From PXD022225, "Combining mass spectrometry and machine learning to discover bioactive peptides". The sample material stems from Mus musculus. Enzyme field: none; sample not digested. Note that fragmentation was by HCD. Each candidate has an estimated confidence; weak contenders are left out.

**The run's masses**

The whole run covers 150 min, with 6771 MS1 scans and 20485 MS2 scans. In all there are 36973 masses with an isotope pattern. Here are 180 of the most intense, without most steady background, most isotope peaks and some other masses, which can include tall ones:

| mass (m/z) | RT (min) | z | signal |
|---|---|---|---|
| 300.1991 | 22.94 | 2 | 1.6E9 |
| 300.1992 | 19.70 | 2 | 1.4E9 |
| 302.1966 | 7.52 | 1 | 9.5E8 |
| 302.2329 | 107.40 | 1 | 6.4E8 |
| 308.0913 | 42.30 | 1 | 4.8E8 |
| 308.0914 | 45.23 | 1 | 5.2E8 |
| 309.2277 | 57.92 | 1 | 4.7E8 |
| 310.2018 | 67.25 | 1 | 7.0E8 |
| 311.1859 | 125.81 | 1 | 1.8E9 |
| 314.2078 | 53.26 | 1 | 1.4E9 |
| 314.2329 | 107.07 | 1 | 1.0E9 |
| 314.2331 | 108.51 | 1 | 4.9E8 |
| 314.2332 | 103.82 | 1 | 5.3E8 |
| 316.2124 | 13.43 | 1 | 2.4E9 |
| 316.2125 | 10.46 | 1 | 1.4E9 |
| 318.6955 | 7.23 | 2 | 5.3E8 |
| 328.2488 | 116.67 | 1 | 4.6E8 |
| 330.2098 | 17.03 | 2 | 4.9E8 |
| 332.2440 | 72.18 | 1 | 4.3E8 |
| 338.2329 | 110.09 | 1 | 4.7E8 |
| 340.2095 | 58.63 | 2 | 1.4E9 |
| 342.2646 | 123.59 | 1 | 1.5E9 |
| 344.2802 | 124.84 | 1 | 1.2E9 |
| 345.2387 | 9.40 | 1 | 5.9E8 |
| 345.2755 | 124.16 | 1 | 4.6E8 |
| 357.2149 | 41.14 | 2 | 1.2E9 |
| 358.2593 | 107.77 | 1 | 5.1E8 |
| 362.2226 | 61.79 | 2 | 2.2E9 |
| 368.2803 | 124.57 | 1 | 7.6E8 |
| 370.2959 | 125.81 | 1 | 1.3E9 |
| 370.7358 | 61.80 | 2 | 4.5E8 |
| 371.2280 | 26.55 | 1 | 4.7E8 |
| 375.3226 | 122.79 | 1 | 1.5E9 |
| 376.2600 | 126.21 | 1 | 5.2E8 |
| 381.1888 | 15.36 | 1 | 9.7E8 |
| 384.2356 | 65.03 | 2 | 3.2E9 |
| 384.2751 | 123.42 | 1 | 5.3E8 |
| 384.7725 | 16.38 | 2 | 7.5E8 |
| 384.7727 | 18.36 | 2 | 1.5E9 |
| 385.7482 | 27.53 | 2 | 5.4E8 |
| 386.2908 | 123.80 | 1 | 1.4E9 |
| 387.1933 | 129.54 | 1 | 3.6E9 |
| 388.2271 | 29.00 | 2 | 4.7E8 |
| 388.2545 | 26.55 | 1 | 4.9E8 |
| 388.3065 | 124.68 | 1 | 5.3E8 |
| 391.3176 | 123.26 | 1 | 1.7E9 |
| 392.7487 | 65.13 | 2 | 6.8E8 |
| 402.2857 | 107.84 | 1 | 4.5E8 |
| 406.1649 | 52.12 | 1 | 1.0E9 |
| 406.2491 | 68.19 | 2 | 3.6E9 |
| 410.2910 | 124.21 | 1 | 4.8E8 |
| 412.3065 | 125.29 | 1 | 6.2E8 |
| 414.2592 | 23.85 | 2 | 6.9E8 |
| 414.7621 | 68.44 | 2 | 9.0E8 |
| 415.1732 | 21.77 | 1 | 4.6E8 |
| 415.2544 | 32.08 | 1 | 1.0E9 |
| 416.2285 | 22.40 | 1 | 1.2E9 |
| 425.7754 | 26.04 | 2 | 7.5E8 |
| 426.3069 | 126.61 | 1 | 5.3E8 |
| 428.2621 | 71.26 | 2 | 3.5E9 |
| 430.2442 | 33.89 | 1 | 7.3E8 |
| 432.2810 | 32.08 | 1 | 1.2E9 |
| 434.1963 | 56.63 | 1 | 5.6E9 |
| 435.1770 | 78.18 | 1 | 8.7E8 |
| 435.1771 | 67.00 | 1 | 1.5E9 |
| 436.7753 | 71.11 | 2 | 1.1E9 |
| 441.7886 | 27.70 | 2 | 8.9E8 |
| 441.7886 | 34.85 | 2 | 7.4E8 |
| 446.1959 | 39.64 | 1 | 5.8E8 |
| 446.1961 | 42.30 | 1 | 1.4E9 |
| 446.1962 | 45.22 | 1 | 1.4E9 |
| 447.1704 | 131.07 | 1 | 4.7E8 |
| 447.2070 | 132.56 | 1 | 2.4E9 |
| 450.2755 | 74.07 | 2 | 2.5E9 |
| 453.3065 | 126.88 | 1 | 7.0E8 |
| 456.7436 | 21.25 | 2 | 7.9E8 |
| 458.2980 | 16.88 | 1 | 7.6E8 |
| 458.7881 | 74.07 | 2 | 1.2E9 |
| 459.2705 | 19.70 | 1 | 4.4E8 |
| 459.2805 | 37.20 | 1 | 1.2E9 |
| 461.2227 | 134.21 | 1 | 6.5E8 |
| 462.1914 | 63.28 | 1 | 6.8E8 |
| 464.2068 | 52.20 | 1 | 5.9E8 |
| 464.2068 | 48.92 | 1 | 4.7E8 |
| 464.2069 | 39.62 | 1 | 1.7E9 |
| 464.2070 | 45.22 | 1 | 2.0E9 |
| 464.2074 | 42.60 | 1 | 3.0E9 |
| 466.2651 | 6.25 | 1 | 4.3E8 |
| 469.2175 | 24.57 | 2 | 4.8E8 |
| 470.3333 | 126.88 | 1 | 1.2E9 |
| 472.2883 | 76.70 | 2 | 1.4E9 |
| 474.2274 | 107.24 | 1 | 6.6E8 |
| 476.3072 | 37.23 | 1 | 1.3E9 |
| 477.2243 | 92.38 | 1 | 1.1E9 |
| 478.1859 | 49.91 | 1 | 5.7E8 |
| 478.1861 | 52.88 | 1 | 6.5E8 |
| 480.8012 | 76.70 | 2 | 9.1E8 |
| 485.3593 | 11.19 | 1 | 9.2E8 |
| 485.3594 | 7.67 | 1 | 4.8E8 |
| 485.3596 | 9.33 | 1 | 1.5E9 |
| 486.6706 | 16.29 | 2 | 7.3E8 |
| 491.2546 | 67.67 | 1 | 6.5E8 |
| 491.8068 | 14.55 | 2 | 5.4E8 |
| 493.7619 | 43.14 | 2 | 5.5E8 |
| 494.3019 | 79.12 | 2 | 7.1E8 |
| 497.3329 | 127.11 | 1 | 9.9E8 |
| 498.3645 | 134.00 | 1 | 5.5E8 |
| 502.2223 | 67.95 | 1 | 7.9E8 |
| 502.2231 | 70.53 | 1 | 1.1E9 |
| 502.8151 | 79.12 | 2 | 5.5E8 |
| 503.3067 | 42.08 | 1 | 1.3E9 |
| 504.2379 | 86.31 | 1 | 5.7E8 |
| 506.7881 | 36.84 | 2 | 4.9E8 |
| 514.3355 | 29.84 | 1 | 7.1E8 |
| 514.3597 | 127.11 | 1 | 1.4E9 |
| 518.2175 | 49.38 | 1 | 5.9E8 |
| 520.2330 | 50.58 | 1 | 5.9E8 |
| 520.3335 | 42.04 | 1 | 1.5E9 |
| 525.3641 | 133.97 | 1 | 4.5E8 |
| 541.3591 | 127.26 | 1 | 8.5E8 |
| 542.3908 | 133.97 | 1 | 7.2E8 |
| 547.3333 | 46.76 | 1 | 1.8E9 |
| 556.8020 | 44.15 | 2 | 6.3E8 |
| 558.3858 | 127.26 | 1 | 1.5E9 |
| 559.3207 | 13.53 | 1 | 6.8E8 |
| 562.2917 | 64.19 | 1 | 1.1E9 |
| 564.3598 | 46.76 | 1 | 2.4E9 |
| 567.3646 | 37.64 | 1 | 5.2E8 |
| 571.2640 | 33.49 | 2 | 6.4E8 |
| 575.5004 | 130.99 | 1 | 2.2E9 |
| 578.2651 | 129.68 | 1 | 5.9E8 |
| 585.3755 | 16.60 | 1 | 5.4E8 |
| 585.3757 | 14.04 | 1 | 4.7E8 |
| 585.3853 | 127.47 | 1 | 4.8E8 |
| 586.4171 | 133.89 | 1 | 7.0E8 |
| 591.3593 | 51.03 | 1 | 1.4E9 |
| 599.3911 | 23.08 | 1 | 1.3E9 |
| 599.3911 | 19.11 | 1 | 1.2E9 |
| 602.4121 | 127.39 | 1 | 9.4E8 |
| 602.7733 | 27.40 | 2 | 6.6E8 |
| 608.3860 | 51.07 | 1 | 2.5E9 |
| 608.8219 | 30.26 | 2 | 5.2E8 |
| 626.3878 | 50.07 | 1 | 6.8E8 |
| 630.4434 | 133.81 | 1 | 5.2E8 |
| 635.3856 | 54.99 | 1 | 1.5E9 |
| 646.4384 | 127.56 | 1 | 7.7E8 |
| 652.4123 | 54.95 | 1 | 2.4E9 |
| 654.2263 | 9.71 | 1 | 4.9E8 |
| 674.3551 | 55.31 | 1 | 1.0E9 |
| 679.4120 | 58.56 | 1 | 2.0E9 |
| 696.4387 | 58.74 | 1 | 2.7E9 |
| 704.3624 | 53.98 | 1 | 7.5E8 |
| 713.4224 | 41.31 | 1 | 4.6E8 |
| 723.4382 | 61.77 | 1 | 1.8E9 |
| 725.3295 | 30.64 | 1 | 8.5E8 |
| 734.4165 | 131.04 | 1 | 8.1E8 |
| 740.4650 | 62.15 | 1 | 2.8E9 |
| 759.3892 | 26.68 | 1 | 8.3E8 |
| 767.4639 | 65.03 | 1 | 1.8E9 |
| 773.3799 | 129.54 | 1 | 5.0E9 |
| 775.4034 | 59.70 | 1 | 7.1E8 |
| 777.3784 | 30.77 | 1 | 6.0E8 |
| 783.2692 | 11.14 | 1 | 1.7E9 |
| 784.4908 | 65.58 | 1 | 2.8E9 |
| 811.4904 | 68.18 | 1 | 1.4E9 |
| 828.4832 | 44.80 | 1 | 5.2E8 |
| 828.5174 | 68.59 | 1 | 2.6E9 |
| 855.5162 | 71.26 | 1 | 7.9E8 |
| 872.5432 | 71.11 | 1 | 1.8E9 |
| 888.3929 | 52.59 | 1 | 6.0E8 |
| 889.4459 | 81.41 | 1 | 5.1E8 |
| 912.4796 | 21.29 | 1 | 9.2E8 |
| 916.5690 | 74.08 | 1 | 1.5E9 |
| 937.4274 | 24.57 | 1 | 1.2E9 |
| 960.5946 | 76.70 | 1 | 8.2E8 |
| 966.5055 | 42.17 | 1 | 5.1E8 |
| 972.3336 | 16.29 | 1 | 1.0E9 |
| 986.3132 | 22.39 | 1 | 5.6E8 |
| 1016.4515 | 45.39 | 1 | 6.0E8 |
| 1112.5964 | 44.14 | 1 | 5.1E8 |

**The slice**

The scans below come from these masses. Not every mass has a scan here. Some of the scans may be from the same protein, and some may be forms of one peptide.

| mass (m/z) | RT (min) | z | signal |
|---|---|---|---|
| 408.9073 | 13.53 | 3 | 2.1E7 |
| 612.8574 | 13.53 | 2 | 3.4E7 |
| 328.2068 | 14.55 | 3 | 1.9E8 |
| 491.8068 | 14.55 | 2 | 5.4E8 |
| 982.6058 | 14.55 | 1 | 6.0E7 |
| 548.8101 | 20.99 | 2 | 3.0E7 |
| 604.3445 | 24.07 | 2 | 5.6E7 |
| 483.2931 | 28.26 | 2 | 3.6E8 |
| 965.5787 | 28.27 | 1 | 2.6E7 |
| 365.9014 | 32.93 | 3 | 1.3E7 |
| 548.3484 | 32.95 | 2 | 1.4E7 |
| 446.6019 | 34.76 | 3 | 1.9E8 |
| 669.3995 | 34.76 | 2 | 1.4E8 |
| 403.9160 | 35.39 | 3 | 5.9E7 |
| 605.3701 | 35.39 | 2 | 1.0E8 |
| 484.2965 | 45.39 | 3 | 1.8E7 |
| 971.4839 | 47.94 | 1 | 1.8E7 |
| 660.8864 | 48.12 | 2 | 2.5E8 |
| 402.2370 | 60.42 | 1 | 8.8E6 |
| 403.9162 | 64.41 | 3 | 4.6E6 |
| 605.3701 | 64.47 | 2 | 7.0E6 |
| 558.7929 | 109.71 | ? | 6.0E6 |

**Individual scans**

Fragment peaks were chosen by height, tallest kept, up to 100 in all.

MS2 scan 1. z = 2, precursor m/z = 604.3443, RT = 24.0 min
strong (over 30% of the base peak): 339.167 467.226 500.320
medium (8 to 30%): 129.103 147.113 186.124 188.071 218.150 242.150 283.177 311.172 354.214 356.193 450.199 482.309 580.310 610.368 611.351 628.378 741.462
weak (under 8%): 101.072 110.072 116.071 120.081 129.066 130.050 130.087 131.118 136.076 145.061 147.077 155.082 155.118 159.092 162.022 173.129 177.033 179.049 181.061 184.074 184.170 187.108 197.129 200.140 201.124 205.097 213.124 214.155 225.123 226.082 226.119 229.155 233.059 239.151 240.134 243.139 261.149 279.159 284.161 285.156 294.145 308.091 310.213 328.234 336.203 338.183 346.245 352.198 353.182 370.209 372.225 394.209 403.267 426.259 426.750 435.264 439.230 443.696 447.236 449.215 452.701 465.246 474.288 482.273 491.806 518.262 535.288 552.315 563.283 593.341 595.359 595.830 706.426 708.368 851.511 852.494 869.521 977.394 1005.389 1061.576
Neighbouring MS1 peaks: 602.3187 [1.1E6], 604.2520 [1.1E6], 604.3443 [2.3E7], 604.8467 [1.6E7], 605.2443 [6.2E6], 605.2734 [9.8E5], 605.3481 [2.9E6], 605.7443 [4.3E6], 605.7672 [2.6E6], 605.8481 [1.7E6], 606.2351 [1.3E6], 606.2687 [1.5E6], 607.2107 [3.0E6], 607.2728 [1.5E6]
Annotated peaks:
101.072  Imm-Q
129.103  y(1)-H2O
130.087  y(1)-NH3
147.113  y(1)
155.082  internal PG
186.124  internal GK
200.140  y(2)-H2O
201.124  y(2)-NH3
218.150  y(2)
226.082  b(2)
226.119  internal QP
242.150  y(5)-NH3^2+
283.177  internal PGK
311.172  a(3)
328.234  y(3)-H2O
339.167  b(3)
346.245  y(3)
354.214  internal PGKA
356.193  internal NLQ
370.209  internal QLQ
403.267  y(4)
426.750  y(8)-NH3^2+
435.264  y(8)^2+
439.230  a(4)
449.215  b(4)-H2O
450.199  b(4)-NH3
467.226  b(4)
491.806  y(9)^2+
500.320  y(5)
552.315  a(5)
563.283  b(5)-NH3
580.310  b(5)
595.830  prec-NH3^2+
611.351  y(6)-NH3
628.378  y(6)
708.368  b(6)
741.462  y(7)
852.494  y(8)-NH3
869.521  y(8)
1061.576  b(10)
Possible peptides:
1. [-17.0265]-QNLQLQPGKAK: 99%
Protein: Sterol carrier protein 2 (Scp2, P32020)

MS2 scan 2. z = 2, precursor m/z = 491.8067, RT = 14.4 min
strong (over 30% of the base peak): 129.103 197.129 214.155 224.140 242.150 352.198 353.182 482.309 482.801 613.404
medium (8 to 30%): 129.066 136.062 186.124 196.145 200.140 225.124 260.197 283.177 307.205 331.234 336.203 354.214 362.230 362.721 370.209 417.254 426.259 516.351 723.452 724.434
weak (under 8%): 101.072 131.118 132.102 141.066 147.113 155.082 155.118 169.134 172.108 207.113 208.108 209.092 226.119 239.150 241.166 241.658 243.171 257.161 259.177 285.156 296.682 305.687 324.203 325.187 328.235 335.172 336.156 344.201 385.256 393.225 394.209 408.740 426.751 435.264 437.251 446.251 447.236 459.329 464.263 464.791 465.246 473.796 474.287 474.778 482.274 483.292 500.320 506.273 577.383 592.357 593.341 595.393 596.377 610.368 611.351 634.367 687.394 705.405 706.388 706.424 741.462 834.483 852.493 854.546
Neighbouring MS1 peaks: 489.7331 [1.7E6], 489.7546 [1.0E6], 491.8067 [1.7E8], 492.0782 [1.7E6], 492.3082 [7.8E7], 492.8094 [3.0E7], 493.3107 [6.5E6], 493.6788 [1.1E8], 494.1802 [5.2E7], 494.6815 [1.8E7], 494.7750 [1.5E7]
Annotated peaks:
101.072  a(1)
132.102  y(1)
155.082  internal PG
186.124  internal GK
200.140  internal KA
214.155  a(2)
224.140  b(2)-H2O
225.124  b(2)-NH3
226.119  internal QP
242.150  b(2)
243.171  y(2)-NH3
257.161  internal GKA
260.197  y(2)
283.177  internal PGK
307.205  y(6)^2+
328.235  internal KAK
331.234  y(3)
352.198  b(3)-H2O
353.182  b(3)-NH3
354.214  internal PGKA
362.721  y(7)-NH3^2+
370.209  b(3)
385.256  internal GKAK
417.254  b(8)-H2O^2+
426.259  b(8)^2+
459.329  y(4)
482.309  internal PGKAK
482.801  prec-H2O^2+
483.292  prec-NH3^2+
506.273  b(5)-H2O
516.351  y(5)
596.377  y(6)-NH3
613.404  y(6)
634.367  b(6)-H2O
705.405  b(7)-H2O
706.388  b(7)-NH3
724.434  y(7)-NH3
741.462  y(7)
834.483  b(8)-NH3
854.546  y(8)
Possible peptides:
1. QLQPGKAKL: 99%
Protein: Sterol carrier protein 2 (Scp2, P32020)

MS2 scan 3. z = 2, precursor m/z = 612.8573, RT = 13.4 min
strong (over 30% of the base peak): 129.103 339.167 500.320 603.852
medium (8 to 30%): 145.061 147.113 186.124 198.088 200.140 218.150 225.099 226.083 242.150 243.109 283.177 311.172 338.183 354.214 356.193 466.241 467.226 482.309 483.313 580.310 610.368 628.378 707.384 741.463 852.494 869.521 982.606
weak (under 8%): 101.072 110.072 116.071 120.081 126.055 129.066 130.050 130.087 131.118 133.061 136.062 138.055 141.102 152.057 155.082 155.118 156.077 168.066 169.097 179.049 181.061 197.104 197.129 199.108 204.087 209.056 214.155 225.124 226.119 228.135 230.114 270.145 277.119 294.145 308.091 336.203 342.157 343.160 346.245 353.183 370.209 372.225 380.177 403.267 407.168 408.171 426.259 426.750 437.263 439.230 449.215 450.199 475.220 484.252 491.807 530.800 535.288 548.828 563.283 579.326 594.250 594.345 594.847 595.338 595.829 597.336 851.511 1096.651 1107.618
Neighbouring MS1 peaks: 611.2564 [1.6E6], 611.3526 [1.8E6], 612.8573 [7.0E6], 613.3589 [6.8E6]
Compared with scan 1, this peptide measures about 17.03 Da heavier. The peaks in common include that scan's y(2), y(3), y(4), y(5), y(6), y(7), y(8) and y(9)^2+. Shifted by that mass: scan 1's b(2) to 243.109, b(3) to 356.193, b(4) to 484.252, b(5) to 597.336.
Annotated peaks:
101.072  a(1)
129.103  y(1)-H2O
130.087  y(1)-NH3
147.113  y(1)
155.082  internal PG
186.124  internal GK
200.140  y(2)-H2O
218.150  y(2)
225.099  b(2)-H2O
226.083  b(2)-NH3
226.119  internal QP
228.135  internal NL
242.150  y(5)-NH3^2+
243.109  b(2)
283.177  internal PGK
338.183  b(3)-H2O
339.167  b(3)-NH3
346.245  y(3)
354.214  internal PGKA
356.193  b(3)
370.209  internal QLQ
403.267  y(4)
426.750  y(8)-NH3^2+
466.241  b(4)-H2O
467.226  b(4)-NH3
484.252  b(4)
491.807  y(9)^2+
500.320  y(5)
530.800  b(10)-H2O^2+
548.828  y(10)^2+
579.326  b(5)-H2O
580.310  b(5)-NH3
597.336  b(5)
603.852  prec-H2O^2+
628.378  y(6)
707.384  b(6)-H2O
741.463  y(7)
852.494  y(8)-NH3
869.521  y(8)
982.606  y(9)
1096.651  y(10)
Possible peptides:
1. QNLQLQPGKAK: 99%
Protein: Sterol carrier protein 2 (Scp2, P32020)

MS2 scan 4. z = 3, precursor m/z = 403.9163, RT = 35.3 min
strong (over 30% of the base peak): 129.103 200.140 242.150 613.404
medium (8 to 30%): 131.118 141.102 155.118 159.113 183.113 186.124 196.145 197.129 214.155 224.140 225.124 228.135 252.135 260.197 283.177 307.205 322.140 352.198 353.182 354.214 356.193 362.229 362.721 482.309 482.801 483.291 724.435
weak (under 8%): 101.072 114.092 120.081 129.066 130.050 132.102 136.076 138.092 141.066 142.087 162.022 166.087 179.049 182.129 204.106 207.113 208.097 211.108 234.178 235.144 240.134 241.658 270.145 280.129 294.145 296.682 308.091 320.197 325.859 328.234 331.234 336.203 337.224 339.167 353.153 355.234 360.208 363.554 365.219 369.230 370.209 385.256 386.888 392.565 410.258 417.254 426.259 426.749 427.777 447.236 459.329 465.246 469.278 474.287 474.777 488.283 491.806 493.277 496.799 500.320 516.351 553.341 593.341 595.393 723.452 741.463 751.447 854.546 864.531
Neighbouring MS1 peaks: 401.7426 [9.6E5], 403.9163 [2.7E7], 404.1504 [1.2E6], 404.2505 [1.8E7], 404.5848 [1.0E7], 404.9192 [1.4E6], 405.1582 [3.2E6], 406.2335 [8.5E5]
Relative to scan 2, the neutral mass is about 227.13 Da heavier. Recurring here: that scan's y(2), y(3), y(4), y(5), y(6), y(6)^2+, y(7) and y(8). Shifted by that mass: scan 2's b(2) to 469.278 (b(4) here).
Annotated peaks:
101.072  Imm-Q
114.092  y(1)-H2O
132.102  y(1)
200.140  a(2)
211.108  b(2)-NH3
228.135  b(2)
260.197  y(2)
283.177  internal PGK
307.205  y(6)^2+
328.234  internal KAK
331.234  y(3)
339.167  b(3)-NH3
354.214  internal PGKA
355.234  internal LQL
356.193  b(3)
362.721  y(7)-NH3^2+
370.209  internal QLQ
385.256  internal GKAK
427.777  y(8)^2+
459.329  y(4)
469.278  b(4)
482.309  internal PGKAK
483.291  y(9)-NH3^2+
491.806  y(9)^2+
516.351  y(5)
613.404  y(6)
724.435  y(7)-NH3
741.463  y(7)
854.546  y(8)
Possible peptides:
1. NLQLQPGKAKL: 99%
Protein: Sterol carrier protein 2 (Scp2, P32020)

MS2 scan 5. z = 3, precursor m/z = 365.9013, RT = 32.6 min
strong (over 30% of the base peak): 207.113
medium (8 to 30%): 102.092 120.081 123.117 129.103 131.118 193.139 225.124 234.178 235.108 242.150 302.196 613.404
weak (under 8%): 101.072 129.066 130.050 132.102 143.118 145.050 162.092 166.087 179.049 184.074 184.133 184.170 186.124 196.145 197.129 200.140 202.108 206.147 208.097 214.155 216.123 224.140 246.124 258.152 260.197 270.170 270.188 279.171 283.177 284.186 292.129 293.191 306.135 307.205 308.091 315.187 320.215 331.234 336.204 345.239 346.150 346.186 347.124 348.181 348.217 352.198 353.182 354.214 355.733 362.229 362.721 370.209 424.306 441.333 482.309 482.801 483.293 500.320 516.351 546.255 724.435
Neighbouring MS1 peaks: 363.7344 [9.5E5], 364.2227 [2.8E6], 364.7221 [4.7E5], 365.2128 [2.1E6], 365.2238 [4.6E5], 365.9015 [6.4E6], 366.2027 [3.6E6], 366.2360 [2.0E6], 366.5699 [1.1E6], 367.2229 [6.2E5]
Relative to scan 2, this peptide measures about 113.08 Da heavier. The peaks in common include scan 2's y(1), y(2), y(3), y(5), y(6) and y(6)^2+. Moved by the same mass, divided by the ion's charge: scan 2's b(3) to 483.293 (b(4) here), b(8)^2+ to 482.801 (b(9)^2+ here).
Annotated peaks:
101.072  Imm-Q
132.102  y(1)
214.155  a(2)
224.140  b(2)-H2O
225.124  b(2)-NH3
242.150  b(2)
260.197  y(2)
307.205  y(6)^2+
331.234  y(3)
362.721  y(7)-NH3^2+
482.801  b(9)^2+
483.293  b(4)
516.351  y(5)
613.404  y(6)
724.435  y(7)-NH3
Possible peptides:
1. LQLQPGKAKL: 98%
Protein: Sterol carrier protein 2 (Scp2, P32020)

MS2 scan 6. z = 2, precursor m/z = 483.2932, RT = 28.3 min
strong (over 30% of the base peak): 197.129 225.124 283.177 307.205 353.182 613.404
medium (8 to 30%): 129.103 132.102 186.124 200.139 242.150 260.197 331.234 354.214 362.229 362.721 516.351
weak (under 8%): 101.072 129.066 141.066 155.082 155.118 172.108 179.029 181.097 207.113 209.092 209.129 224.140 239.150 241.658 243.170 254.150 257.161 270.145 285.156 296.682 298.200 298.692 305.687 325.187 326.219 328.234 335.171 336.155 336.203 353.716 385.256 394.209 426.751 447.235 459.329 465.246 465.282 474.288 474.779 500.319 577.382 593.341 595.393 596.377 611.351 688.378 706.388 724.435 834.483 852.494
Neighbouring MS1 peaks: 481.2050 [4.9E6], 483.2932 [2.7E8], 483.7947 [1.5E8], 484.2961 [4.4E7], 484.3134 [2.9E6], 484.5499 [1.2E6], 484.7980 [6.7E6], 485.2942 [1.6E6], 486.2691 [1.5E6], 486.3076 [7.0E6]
Compared with scan 2, the neutral mass is about 17.03 Da lighter. The peaks in common include scan 2's y(1), y(2), y(3), y(4), y(5), y(6) and y(6)^2+. Moved by the same mass: scan 2's b(2) to 225.124, b(3) to 353.182.
Annotated peaks:
101.072  Imm-Q
132.102  y(1)
155.082  internal PG
186.124  internal GK
197.129  a(2)
200.139  internal KA
207.113  b(2)-H2O
225.124  b(2)
242.150  internal LQ
243.170  y(2)-NH3
257.161  internal GKA
260.197  y(2)
283.177  internal PGK
298.692  y(6)-NH3^2+
307.205  y(6)^2+
325.187  a(3)
328.234  internal KAK
331.234  y(3)
335.171  b(3)-H2O
336.155  b(3)-NH3
353.182  b(3)
354.214  internal PGKA
362.721  y(7)-NH3^2+
385.256  internal GKAK
459.329  y(4)
474.288  prec-H2O^2+
474.779  prec-NH3^2+
516.351  y(5)
596.377  y(6)-NH3
613.404  y(6)
688.378  b(7)-H2O
706.388  b(7)
724.435  y(7)-NH3
834.483  b(8)
Possible peptides:
1. [-17.0265]-QLQPGKAKL: 99%
Protein: Sterol carrier protein 2 (Scp2, P32020)

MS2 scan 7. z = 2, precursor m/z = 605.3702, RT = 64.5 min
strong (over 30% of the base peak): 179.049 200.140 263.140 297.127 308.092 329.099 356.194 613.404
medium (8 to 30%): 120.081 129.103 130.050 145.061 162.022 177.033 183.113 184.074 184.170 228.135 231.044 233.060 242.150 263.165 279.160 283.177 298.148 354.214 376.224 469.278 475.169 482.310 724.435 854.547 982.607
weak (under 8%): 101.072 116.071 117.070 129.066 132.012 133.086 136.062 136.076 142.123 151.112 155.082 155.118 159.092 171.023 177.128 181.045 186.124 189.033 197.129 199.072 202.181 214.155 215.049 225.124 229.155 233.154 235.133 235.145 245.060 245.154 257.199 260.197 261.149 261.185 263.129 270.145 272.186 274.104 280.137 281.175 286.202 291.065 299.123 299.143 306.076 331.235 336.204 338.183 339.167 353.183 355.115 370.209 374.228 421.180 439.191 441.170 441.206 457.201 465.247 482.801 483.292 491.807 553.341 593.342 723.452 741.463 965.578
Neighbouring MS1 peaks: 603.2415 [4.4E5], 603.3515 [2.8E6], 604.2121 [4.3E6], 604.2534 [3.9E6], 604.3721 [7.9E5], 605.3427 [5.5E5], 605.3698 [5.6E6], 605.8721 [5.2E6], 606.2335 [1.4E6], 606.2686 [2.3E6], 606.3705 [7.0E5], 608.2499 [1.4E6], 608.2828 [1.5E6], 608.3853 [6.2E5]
Same neutral mass as scan 4, in a different charge state, but 29 min later. Recurring here: that scan's b(3), b(4), y(2), y(3), y(6), y(7), y(8) and y(9)^2+.
Annotated peaks:
101.072  Imm-Q
200.140  a(2)
228.135  b(2)
260.197  y(2)
283.177  internal PGK
331.235  y(3)
338.183  b(3)-H2O
339.167  b(3)-NH3
354.214  internal PGKA
356.194  b(3)
370.209  internal QLQ
469.278  b(4)
482.310  internal PGKAK
483.292  y(9)-NH3^2+
491.807  y(9)^2+
613.404  y(6)
724.435  y(7)-NH3
741.463  y(7)
854.547  y(8)
965.578  y(9)-NH3
982.607  y(9)
Possible peptides:
1. NLQLQPGKAKL: 99%
Protein: Sterol carrier protein 2 (Scp2, P32020)

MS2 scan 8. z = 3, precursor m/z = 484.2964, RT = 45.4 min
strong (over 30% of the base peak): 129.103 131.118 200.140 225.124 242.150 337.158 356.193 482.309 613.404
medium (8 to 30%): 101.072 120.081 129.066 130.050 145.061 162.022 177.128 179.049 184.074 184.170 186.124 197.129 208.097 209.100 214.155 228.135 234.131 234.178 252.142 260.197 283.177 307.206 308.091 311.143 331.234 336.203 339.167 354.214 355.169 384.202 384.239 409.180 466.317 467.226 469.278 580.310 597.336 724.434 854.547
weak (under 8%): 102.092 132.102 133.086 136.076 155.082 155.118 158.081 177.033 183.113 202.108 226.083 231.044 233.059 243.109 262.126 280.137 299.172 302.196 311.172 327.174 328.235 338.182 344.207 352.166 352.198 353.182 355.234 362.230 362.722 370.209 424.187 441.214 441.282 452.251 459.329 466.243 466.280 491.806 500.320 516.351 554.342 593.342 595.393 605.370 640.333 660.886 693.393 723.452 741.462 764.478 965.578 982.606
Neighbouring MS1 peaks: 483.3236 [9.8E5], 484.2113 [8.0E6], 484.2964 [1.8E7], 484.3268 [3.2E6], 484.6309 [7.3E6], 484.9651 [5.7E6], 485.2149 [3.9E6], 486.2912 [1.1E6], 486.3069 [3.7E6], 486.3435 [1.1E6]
Relative to scan 4, this peptide measures about 241.14 Da heavier. Recurring here: scan 4's y(3), y(4), y(5), y(6), y(6)^2+, y(7), y(8) and y(9)^2+. Shifted by that mass: scan 4's b(2) to 469.278 (b(4) here), b(3) to 597.336 (b(5) here).
Annotated peaks:
101.072  Imm-Q
132.102  y(1)
214.155  a(2)
225.124  b(2)-NH3
242.150  b(2)
260.197  y(2)
283.177  internal PGK
307.206  y(6)^2+
328.235  internal KAK
331.234  y(3)
338.182  b(3)-H2O
339.167  b(3)-NH3
354.214  internal PGKA
355.234  internal LQL
356.193  b(3)
362.722  y(7)-NH3^2+
370.209  internal QLQ
441.282  a(4)
452.251  b(4)-NH3
459.329  y(4)
469.278  b(4)
482.309  internal PGKAK
491.806  y(9)^2+
516.351  y(5)
580.310  b(5)-NH3
597.336  b(5)
605.370  y(11)^2+
613.404  y(6)
660.886  y(12)-NH3^2+
693.393  b(6)-NH3
724.434  y(7)-NH3
741.462  y(7)
854.547  y(8)
965.578  y(9)-NH3
982.606  y(9)
Possible peptides:
1. LQNLQLQPGKAKL: 99%
Protein: Sterol carrier protein 2 (Scp2, P32020)

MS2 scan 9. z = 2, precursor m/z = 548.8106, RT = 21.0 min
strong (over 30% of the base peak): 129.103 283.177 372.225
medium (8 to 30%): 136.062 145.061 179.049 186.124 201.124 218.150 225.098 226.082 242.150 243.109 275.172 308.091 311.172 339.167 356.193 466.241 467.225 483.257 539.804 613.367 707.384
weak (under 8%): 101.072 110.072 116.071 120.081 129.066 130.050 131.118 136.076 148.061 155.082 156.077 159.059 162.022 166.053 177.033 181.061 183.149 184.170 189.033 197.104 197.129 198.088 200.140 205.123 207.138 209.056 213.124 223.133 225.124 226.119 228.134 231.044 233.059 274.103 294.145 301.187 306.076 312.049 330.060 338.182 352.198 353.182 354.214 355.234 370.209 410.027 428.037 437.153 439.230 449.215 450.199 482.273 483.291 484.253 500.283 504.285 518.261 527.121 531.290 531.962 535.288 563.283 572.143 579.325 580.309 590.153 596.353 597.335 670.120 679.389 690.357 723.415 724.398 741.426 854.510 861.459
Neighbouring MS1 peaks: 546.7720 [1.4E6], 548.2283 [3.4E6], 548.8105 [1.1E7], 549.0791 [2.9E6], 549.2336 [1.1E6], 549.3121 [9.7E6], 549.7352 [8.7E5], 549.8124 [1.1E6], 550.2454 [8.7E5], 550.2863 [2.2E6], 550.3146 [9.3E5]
Relative to scan 3, this peptide measures about 128.09 Da lighter. Recurring here: that scan's b(2), b(3), b(4) and b(5). Moved by the same mass: that scan's y(3) to 218.150 (y(2) here), y(4) to 275.172 (y(3) here), y(5) to 372.225 (y(4) here), y(6) to 500.283 (y(5) here), y(7) to 613.367 (y(6) here).
Annotated peaks:
101.072  a(1)
155.082  internal PG
186.124  internal GK
200.140  y(2)-H2O
201.124  y(2)-NH3
218.150  y(2)
225.098  b(2)-H2O
226.082  b(2)-NH3
226.119  internal QP
228.134  internal NL
242.150  internal LQ
243.109  b(2)
275.172  y(3)
283.177  internal PGK
338.182  b(3)-H2O
339.167  b(3)-NH3
354.214  y(4)-H2O
355.234  internal LQL
356.193  b(3)
370.209  internal QLQ
372.225  y(4)
466.241  b(4)-H2O
467.225  b(4)-NH3
483.257  y(5)-NH3
483.291  internal LQLQ
484.253  b(4)
500.283  y(5)
504.285  b(9)^2+
539.804  prec-H2O^2+
579.325  b(5)-H2O
580.309  b(5)-NH3
597.335  b(5)
613.367  y(6)
707.384  b(6)-H2O
724.398  y(7)-NH3
741.426  y(7)
854.510  y(8)
861.459  b(8)-H2O
Possible peptides:
1. QNLQLQPGKA: 99%
Protein: Sterol carrier protein 2 (Scp2, P32020)

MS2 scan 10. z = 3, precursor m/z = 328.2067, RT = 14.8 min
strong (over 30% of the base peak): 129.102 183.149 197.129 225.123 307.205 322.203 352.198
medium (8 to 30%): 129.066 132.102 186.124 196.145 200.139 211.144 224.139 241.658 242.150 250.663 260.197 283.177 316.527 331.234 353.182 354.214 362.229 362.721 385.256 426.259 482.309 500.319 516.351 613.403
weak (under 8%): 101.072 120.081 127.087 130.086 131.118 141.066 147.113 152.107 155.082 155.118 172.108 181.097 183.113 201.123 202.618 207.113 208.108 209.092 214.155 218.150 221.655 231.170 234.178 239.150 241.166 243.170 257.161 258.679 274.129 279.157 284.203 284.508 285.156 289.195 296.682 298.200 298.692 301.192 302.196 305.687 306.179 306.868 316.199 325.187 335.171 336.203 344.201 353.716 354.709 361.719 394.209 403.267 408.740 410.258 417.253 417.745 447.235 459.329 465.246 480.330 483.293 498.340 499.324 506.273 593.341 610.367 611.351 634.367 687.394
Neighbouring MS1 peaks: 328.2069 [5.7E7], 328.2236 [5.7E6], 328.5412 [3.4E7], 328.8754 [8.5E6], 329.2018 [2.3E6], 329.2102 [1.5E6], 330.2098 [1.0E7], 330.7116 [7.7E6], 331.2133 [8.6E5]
Same neutral mass as scan 2, at another charge and at about the same time. Recurring here: scan 2's b(8)^2+, y(1), y(2), y(3), y(4), y(5), y(6) and y(6)^2+.
Annotated peaks:
101.072  a(1)
127.087  internal PG-CO
132.102  y(1)
155.082  internal PG
186.124  internal GK
200.139  internal KA
214.155  a(2)
221.655  y(4)-NH3^2+
224.139  b(2)-H2O
225.123  b(2)-NH3
242.150  b(2)
243.170  y(2)-NH3
257.161  internal GKA
258.679  y(5)^2+
260.197  y(2)
283.177  internal PGK
298.692  y(6)-NH3^2+
307.205  y(6)^2+
322.203  prec-H2O^3+
331.234  y(3)
352.198  b(3)-H2O
353.182  b(3)-NH3
354.214  internal PGKA
362.721  y(7)-NH3^2+
385.256  internal GKAK
417.253  b(8)-H2O^2+
417.745  b(8)-NH3^2+
426.259  b(8)^2+
459.329  y(4)
482.309  internal PGKAK
499.324  y(5)-NH3
506.273  b(5)-H2O
516.351  y(5)
613.403  y(6)
634.367  b(6)-H2O
Possible peptides:
1. QLQPGKAKL: 99%
Protein: Sterol carrier protein 2 (Scp2, P32020)

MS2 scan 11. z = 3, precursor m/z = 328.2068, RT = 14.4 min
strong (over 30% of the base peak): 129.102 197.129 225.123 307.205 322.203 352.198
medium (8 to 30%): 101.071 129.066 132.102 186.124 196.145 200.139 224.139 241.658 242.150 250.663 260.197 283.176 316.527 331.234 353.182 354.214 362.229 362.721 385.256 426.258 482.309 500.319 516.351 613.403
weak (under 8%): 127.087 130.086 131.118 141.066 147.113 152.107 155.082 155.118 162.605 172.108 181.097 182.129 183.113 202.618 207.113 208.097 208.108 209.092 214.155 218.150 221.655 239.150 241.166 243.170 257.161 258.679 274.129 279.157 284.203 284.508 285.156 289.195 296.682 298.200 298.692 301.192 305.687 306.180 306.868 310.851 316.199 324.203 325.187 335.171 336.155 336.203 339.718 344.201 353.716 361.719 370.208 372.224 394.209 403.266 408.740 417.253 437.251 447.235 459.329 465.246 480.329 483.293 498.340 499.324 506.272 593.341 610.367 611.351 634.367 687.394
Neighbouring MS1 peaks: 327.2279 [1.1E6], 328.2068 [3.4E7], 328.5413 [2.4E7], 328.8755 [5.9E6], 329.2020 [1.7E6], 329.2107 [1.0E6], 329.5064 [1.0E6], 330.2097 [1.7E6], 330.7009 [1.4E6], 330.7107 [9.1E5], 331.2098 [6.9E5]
The same neutral mass as scan 2, at another charge and at about the same time. The peaks in common include that scan's b(8)^2+, y(1), y(2), y(3), y(4), y(5), y(6) and y(6)^2+.
Annotated peaks:
101.071  a(1)
127.087  internal PG-CO
132.102  y(1)
155.082  internal PG
186.124  internal GK
200.139  internal KA
214.155  a(2)
221.655  y(4)-NH3^2+
224.139  b(2)-H2O
225.123  b(2)-NH3
242.150  b(2)
243.170  y(2)-NH3
257.161  internal GKA
258.679  y(5)^2+
260.197  y(2)
283.176  internal PGK
298.692  y(6)-NH3^2+
307.205  y(6)^2+
322.203  prec-H2O^3+
331.234  y(3)
352.198  b(3)-H2O
353.182  b(3)-NH3
354.214  internal PGKA
362.721  y(7)-NH3^2+
370.208  b(3)
385.256  internal GKAK
417.253  b(8)-H2O^2+
426.258  b(8)^2+
459.329  y(4)
482.309  internal PGKAK
499.324  y(5)-NH3
506.272  b(5)-H2O
516.351  y(5)
613.403  y(6)
634.367  b(6)-H2O
Possible peptides:
1. QLQPGKAKL: 99%
Protein: Sterol carrier protein 2 (Scp2, P32020)

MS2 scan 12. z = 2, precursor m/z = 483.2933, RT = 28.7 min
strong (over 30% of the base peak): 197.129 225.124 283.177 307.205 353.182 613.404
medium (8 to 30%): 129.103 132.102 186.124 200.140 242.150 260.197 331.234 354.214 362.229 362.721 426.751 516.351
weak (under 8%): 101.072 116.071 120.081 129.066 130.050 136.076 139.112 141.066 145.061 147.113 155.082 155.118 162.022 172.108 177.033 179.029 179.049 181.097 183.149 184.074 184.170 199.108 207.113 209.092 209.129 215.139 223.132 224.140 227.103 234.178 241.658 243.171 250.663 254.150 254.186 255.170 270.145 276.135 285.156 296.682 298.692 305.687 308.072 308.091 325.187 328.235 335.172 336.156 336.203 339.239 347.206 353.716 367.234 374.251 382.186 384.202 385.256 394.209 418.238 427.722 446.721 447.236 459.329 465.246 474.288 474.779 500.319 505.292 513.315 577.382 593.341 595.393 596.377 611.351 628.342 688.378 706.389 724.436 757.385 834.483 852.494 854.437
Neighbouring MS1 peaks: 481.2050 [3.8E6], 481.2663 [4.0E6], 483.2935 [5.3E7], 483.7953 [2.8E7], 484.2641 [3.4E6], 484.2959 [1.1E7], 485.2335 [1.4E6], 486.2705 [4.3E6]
Same precursor as scan 6 and at about the same time. Shared peaks include scan 6's b(8), y(1), y(2), y(3), y(4), y(5), y(6) and y(6)^2+.
Annotated peaks:
101.072  Imm-Q
132.102  y(1)
155.082  internal PG
186.124  internal GK
197.129  a(2)
200.140  internal KA
207.113  b(2)-H2O
225.124  b(2)
242.150  internal LQ
243.171  y(2)-NH3
260.197  y(2)
283.177  internal PGK
298.692  y(6)-NH3^2+
307.205  y(6)^2+
325.187  a(3)
328.235  internal KAK
331.234  y(3)
335.172  b(3)-H2O
336.156  b(3)-NH3
353.182  b(3)
354.214  internal PGKA
362.721  y(7)-NH3^2+
385.256  internal GKAK
459.329  y(4)
474.288  prec-H2O^2+
474.779  prec-NH3^2+
516.351  y(5)
596.377  y(6)-NH3
613.404  y(6)
688.378  b(7)-H2O
706.389  b(7)
724.436  y(7)-NH3
834.483  b(8)
Possible peptides:
1. [-17.0265]-QLQPGKAKL: 99%
Protein: Sterol carrier protein 2 (Scp2, P32020)

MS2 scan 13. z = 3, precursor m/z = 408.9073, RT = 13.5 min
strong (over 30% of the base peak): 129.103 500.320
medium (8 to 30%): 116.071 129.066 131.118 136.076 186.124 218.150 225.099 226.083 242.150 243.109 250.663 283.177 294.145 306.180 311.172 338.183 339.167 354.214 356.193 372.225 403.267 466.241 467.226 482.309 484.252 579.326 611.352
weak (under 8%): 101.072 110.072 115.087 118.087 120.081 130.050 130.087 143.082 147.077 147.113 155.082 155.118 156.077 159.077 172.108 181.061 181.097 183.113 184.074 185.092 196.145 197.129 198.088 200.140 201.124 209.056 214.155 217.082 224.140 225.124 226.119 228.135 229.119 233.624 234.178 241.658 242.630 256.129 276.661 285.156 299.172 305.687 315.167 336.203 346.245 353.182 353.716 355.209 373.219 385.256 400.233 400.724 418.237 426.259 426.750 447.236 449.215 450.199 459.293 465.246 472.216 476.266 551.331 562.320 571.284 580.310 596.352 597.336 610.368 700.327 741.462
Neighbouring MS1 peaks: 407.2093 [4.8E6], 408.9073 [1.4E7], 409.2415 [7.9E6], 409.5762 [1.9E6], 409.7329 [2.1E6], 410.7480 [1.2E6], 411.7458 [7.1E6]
Same neutral mass as scan 3, at another charge and at about the same time. Recurring here: that scan's b(4), b(5), y(1), y(2), y(3), y(4), y(5) and y(7).
Annotated peaks:
101.072  a(1)
129.103  y(1)-H2O
130.087  y(1)-NH3
147.113  y(1)
155.082  internal PG
186.124  internal GK
200.140  y(2)-H2O
201.124  y(2)-NH3
218.150  y(2)
225.099  b(2)-H2O
226.083  b(2)-NH3
226.119  internal QP
228.135  internal NL
242.150  y(5)-NH3^2+
243.109  b(2)
250.663  y(5)^2+
283.177  internal PGK
306.180  y(6)-NH3^2+
338.183  b(3)-H2O
339.167  b(3)-NH3
346.245  y(3)
354.214  internal PGKA
356.193  b(3)
385.256  y(4)-H2O
403.267  y(4)
426.750  y(8)-NH3^2+
466.241  b(4)-H2O
467.226  b(4)-NH3
484.252  b(4)
500.320  y(5)
579.326  b(5)-H2O
580.310  b(5)-NH3
597.336  b(5)
611.352  y(6)-NH3
741.462  y(7)
Possible peptides:
1. QNLQLQPGKAK: 99%
Protein: Sterol carrier protein 2 (Scp2, P32020)

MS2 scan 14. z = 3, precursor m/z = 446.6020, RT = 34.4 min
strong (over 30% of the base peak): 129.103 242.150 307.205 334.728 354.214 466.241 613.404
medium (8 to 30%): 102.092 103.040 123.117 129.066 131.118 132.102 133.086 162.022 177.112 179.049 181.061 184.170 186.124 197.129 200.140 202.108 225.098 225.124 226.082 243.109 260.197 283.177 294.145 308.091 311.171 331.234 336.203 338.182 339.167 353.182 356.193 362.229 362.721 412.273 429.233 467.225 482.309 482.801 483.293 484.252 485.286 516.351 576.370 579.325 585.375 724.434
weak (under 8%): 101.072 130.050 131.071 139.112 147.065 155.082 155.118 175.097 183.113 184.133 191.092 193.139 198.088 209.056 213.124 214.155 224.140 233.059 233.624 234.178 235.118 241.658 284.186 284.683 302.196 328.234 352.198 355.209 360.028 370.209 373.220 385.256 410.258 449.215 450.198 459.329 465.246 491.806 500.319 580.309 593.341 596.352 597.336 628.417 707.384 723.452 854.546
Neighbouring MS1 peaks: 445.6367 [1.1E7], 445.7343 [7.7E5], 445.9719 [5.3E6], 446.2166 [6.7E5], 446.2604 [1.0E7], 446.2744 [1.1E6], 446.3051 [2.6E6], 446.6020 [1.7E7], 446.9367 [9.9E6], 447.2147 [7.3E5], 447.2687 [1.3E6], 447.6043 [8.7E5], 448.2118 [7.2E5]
Compared with scan 8, the neutral mass is about 113.08 Da lighter. The peaks in common include that scan's y(2), y(3), y(4), y(5), y(6), y(6)^2+, y(8) and y(9)^2+. Moved by the same mass: that scan's b(3) to 243.109 (b(2) here), b(4) to 356.193 (b(3) here), b(5) to 484.252 (b(4) here).
Annotated peaks:
101.072  a(1)
132.102  y(1)
225.098  b(2)-H2O
226.082  b(2)-NH3
243.109  b(2)
260.197  y(2)
283.177  internal PGK
307.205  y(6)^2+
328.234  internal KAK
331.234  y(3)
338.182  b(3)-H2O
339.167  b(3)-NH3
354.214  internal PGKA
356.193  b(3)
362.721  y(7)-NH3^2+
370.209  internal QLQ
385.256  internal GKAK
459.329  y(4)
466.241  b(4)-H2O
467.225  b(4)-NH3
482.309  internal PGKAK
483.293  y(9)-NH3^2+
484.252  b(4)
491.806  y(9)^2+
516.351  y(5)
579.325  b(5)-H2O
580.309  b(5)-NH3
597.336  b(5)
613.404  y(6)
707.384  b(6)-H2O
724.434  y(7)-NH3
854.546  y(8)
Possible peptides:
1. QNLQLQPGKAKL: 99%
Protein: Sterol carrier protein 2 (Scp2, P32020)

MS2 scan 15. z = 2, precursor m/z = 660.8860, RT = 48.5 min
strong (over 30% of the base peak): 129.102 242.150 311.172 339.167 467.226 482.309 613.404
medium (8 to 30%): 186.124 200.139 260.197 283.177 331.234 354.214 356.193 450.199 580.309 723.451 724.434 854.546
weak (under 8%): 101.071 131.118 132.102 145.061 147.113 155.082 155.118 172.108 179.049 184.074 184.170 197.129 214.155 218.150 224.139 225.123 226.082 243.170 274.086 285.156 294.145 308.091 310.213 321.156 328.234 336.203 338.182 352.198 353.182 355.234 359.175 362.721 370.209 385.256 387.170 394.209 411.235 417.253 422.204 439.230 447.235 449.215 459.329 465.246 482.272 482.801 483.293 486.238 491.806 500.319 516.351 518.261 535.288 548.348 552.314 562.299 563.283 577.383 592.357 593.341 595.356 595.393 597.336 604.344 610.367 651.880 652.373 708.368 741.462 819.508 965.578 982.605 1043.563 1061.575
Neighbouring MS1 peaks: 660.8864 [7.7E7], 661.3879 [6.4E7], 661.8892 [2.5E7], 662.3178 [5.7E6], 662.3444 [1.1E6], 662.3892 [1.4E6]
Against scan 14, this peptide measures about 17.03 Da lighter. The peaks in common include scan 14's y(1), y(2), y(3), y(4), y(5), y(6), y(8) and y(9)^2+. Moved by the same mass: that scan's b(2) to 226.082, b(3) to 339.167, b(4) to 467.226, b(5) to 580.309.
Annotated peaks:
101.071  Imm-Q
132.102  y(1)
155.082  internal PG
186.124  internal GK
200.139  internal KA
214.155  internal LQ-CO
226.082  b(2)
242.150  internal LQ
243.170  y(2)-NH3
260.197  y(2)
283.177  internal PGK
311.172  a(3)
321.156  b(3)-H2O
328.234  internal KAK
331.234  y(3)
339.167  b(3)
354.214  internal PGKA
355.234  internal LQL
356.193  internal NLQ
362.721  y(7)-NH3^2+
370.209  internal QLQ
385.256  internal GKAK
411.235  internal QPGK
439.230  a(4)
449.215  b(4)-H2O
450.199  b(4)-NH3
459.329  y(4)
467.226  b(4)
482.309  internal PGKAK
483.293  y(9)-NH3^2+
491.806  y(9)^2+
516.351  y(5)
548.348  y(10)^2+
552.314  a(5)
562.299  b(5)-H2O
563.283  b(5)-NH3
580.309  b(5)
613.404  y(6)
651.880  prec-H2O^2+
652.373  prec-NH3^2+
708.368  b(6)
724.434  y(7)-NH3
741.462  y(7)
854.546  y(8)
965.578  y(9)-NH3
982.605  y(9)
1043.563  b(10)-H2O
1061.575  b(10)
Possible peptides:
1. [-17.0265]-QNLQLQPGKAKL: 99%
Protein: Sterol carrier protein 2 (Scp2, P32020)

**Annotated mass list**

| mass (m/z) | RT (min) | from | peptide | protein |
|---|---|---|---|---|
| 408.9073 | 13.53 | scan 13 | QNLQLQPGKAK | Scp2 |
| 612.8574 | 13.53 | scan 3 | QNLQLQPGKAK | Scp2 |
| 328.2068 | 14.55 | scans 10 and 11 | QLQPGKAKL | Scp2 |
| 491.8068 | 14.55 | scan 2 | QLQPGKAKL | Scp2 |
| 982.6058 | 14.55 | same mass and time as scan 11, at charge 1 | QLQPGKAKL | Scp2 |
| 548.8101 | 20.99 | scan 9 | QNLQLQPGKA | Scp2 |
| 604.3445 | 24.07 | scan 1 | [-17.0265]-QNLQLQPGKAK | Scp2 |
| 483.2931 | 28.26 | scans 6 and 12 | [-17.0265]-QLQPGKAKL | Scp2 |
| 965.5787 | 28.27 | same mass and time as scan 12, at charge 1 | [-17.0265]-QLQPGKAKL | Scp2 |
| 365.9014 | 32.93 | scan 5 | LQLQPGKAKL | Scp2 |
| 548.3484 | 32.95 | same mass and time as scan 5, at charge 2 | LQLQPGKAKL | Scp2 |
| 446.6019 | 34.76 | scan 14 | QNLQLQPGKAKL | Scp2 |
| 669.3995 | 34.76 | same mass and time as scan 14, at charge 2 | QNLQLQPGKAKL | Scp2 |
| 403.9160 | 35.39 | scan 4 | NLQLQPGKAKL | Scp2 |
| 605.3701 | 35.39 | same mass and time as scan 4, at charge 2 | NLQLQPGKAKL | Scp2 |
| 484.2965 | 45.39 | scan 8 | LQNLQLQPGKAKL | Scp2 |
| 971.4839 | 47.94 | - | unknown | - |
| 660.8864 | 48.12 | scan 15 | [-17.0265]-QNLQLQPGKAKL | Scp2 |
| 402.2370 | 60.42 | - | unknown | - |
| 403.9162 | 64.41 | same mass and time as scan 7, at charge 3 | NLQLQPGKAKL | Scp2 |
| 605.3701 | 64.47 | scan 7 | NLQLQPGKAKL | Scp2 |
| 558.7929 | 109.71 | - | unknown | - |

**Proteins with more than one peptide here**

- Scans 1, 2, 3, 4, 5, 6, 7, 8, 9, 10, 11, 12, 13, 14 and 15: 7 peptides of Sterol carrier protein 2 (Scp2, P32020). These scans cover residues 535-547 of its 547 residues.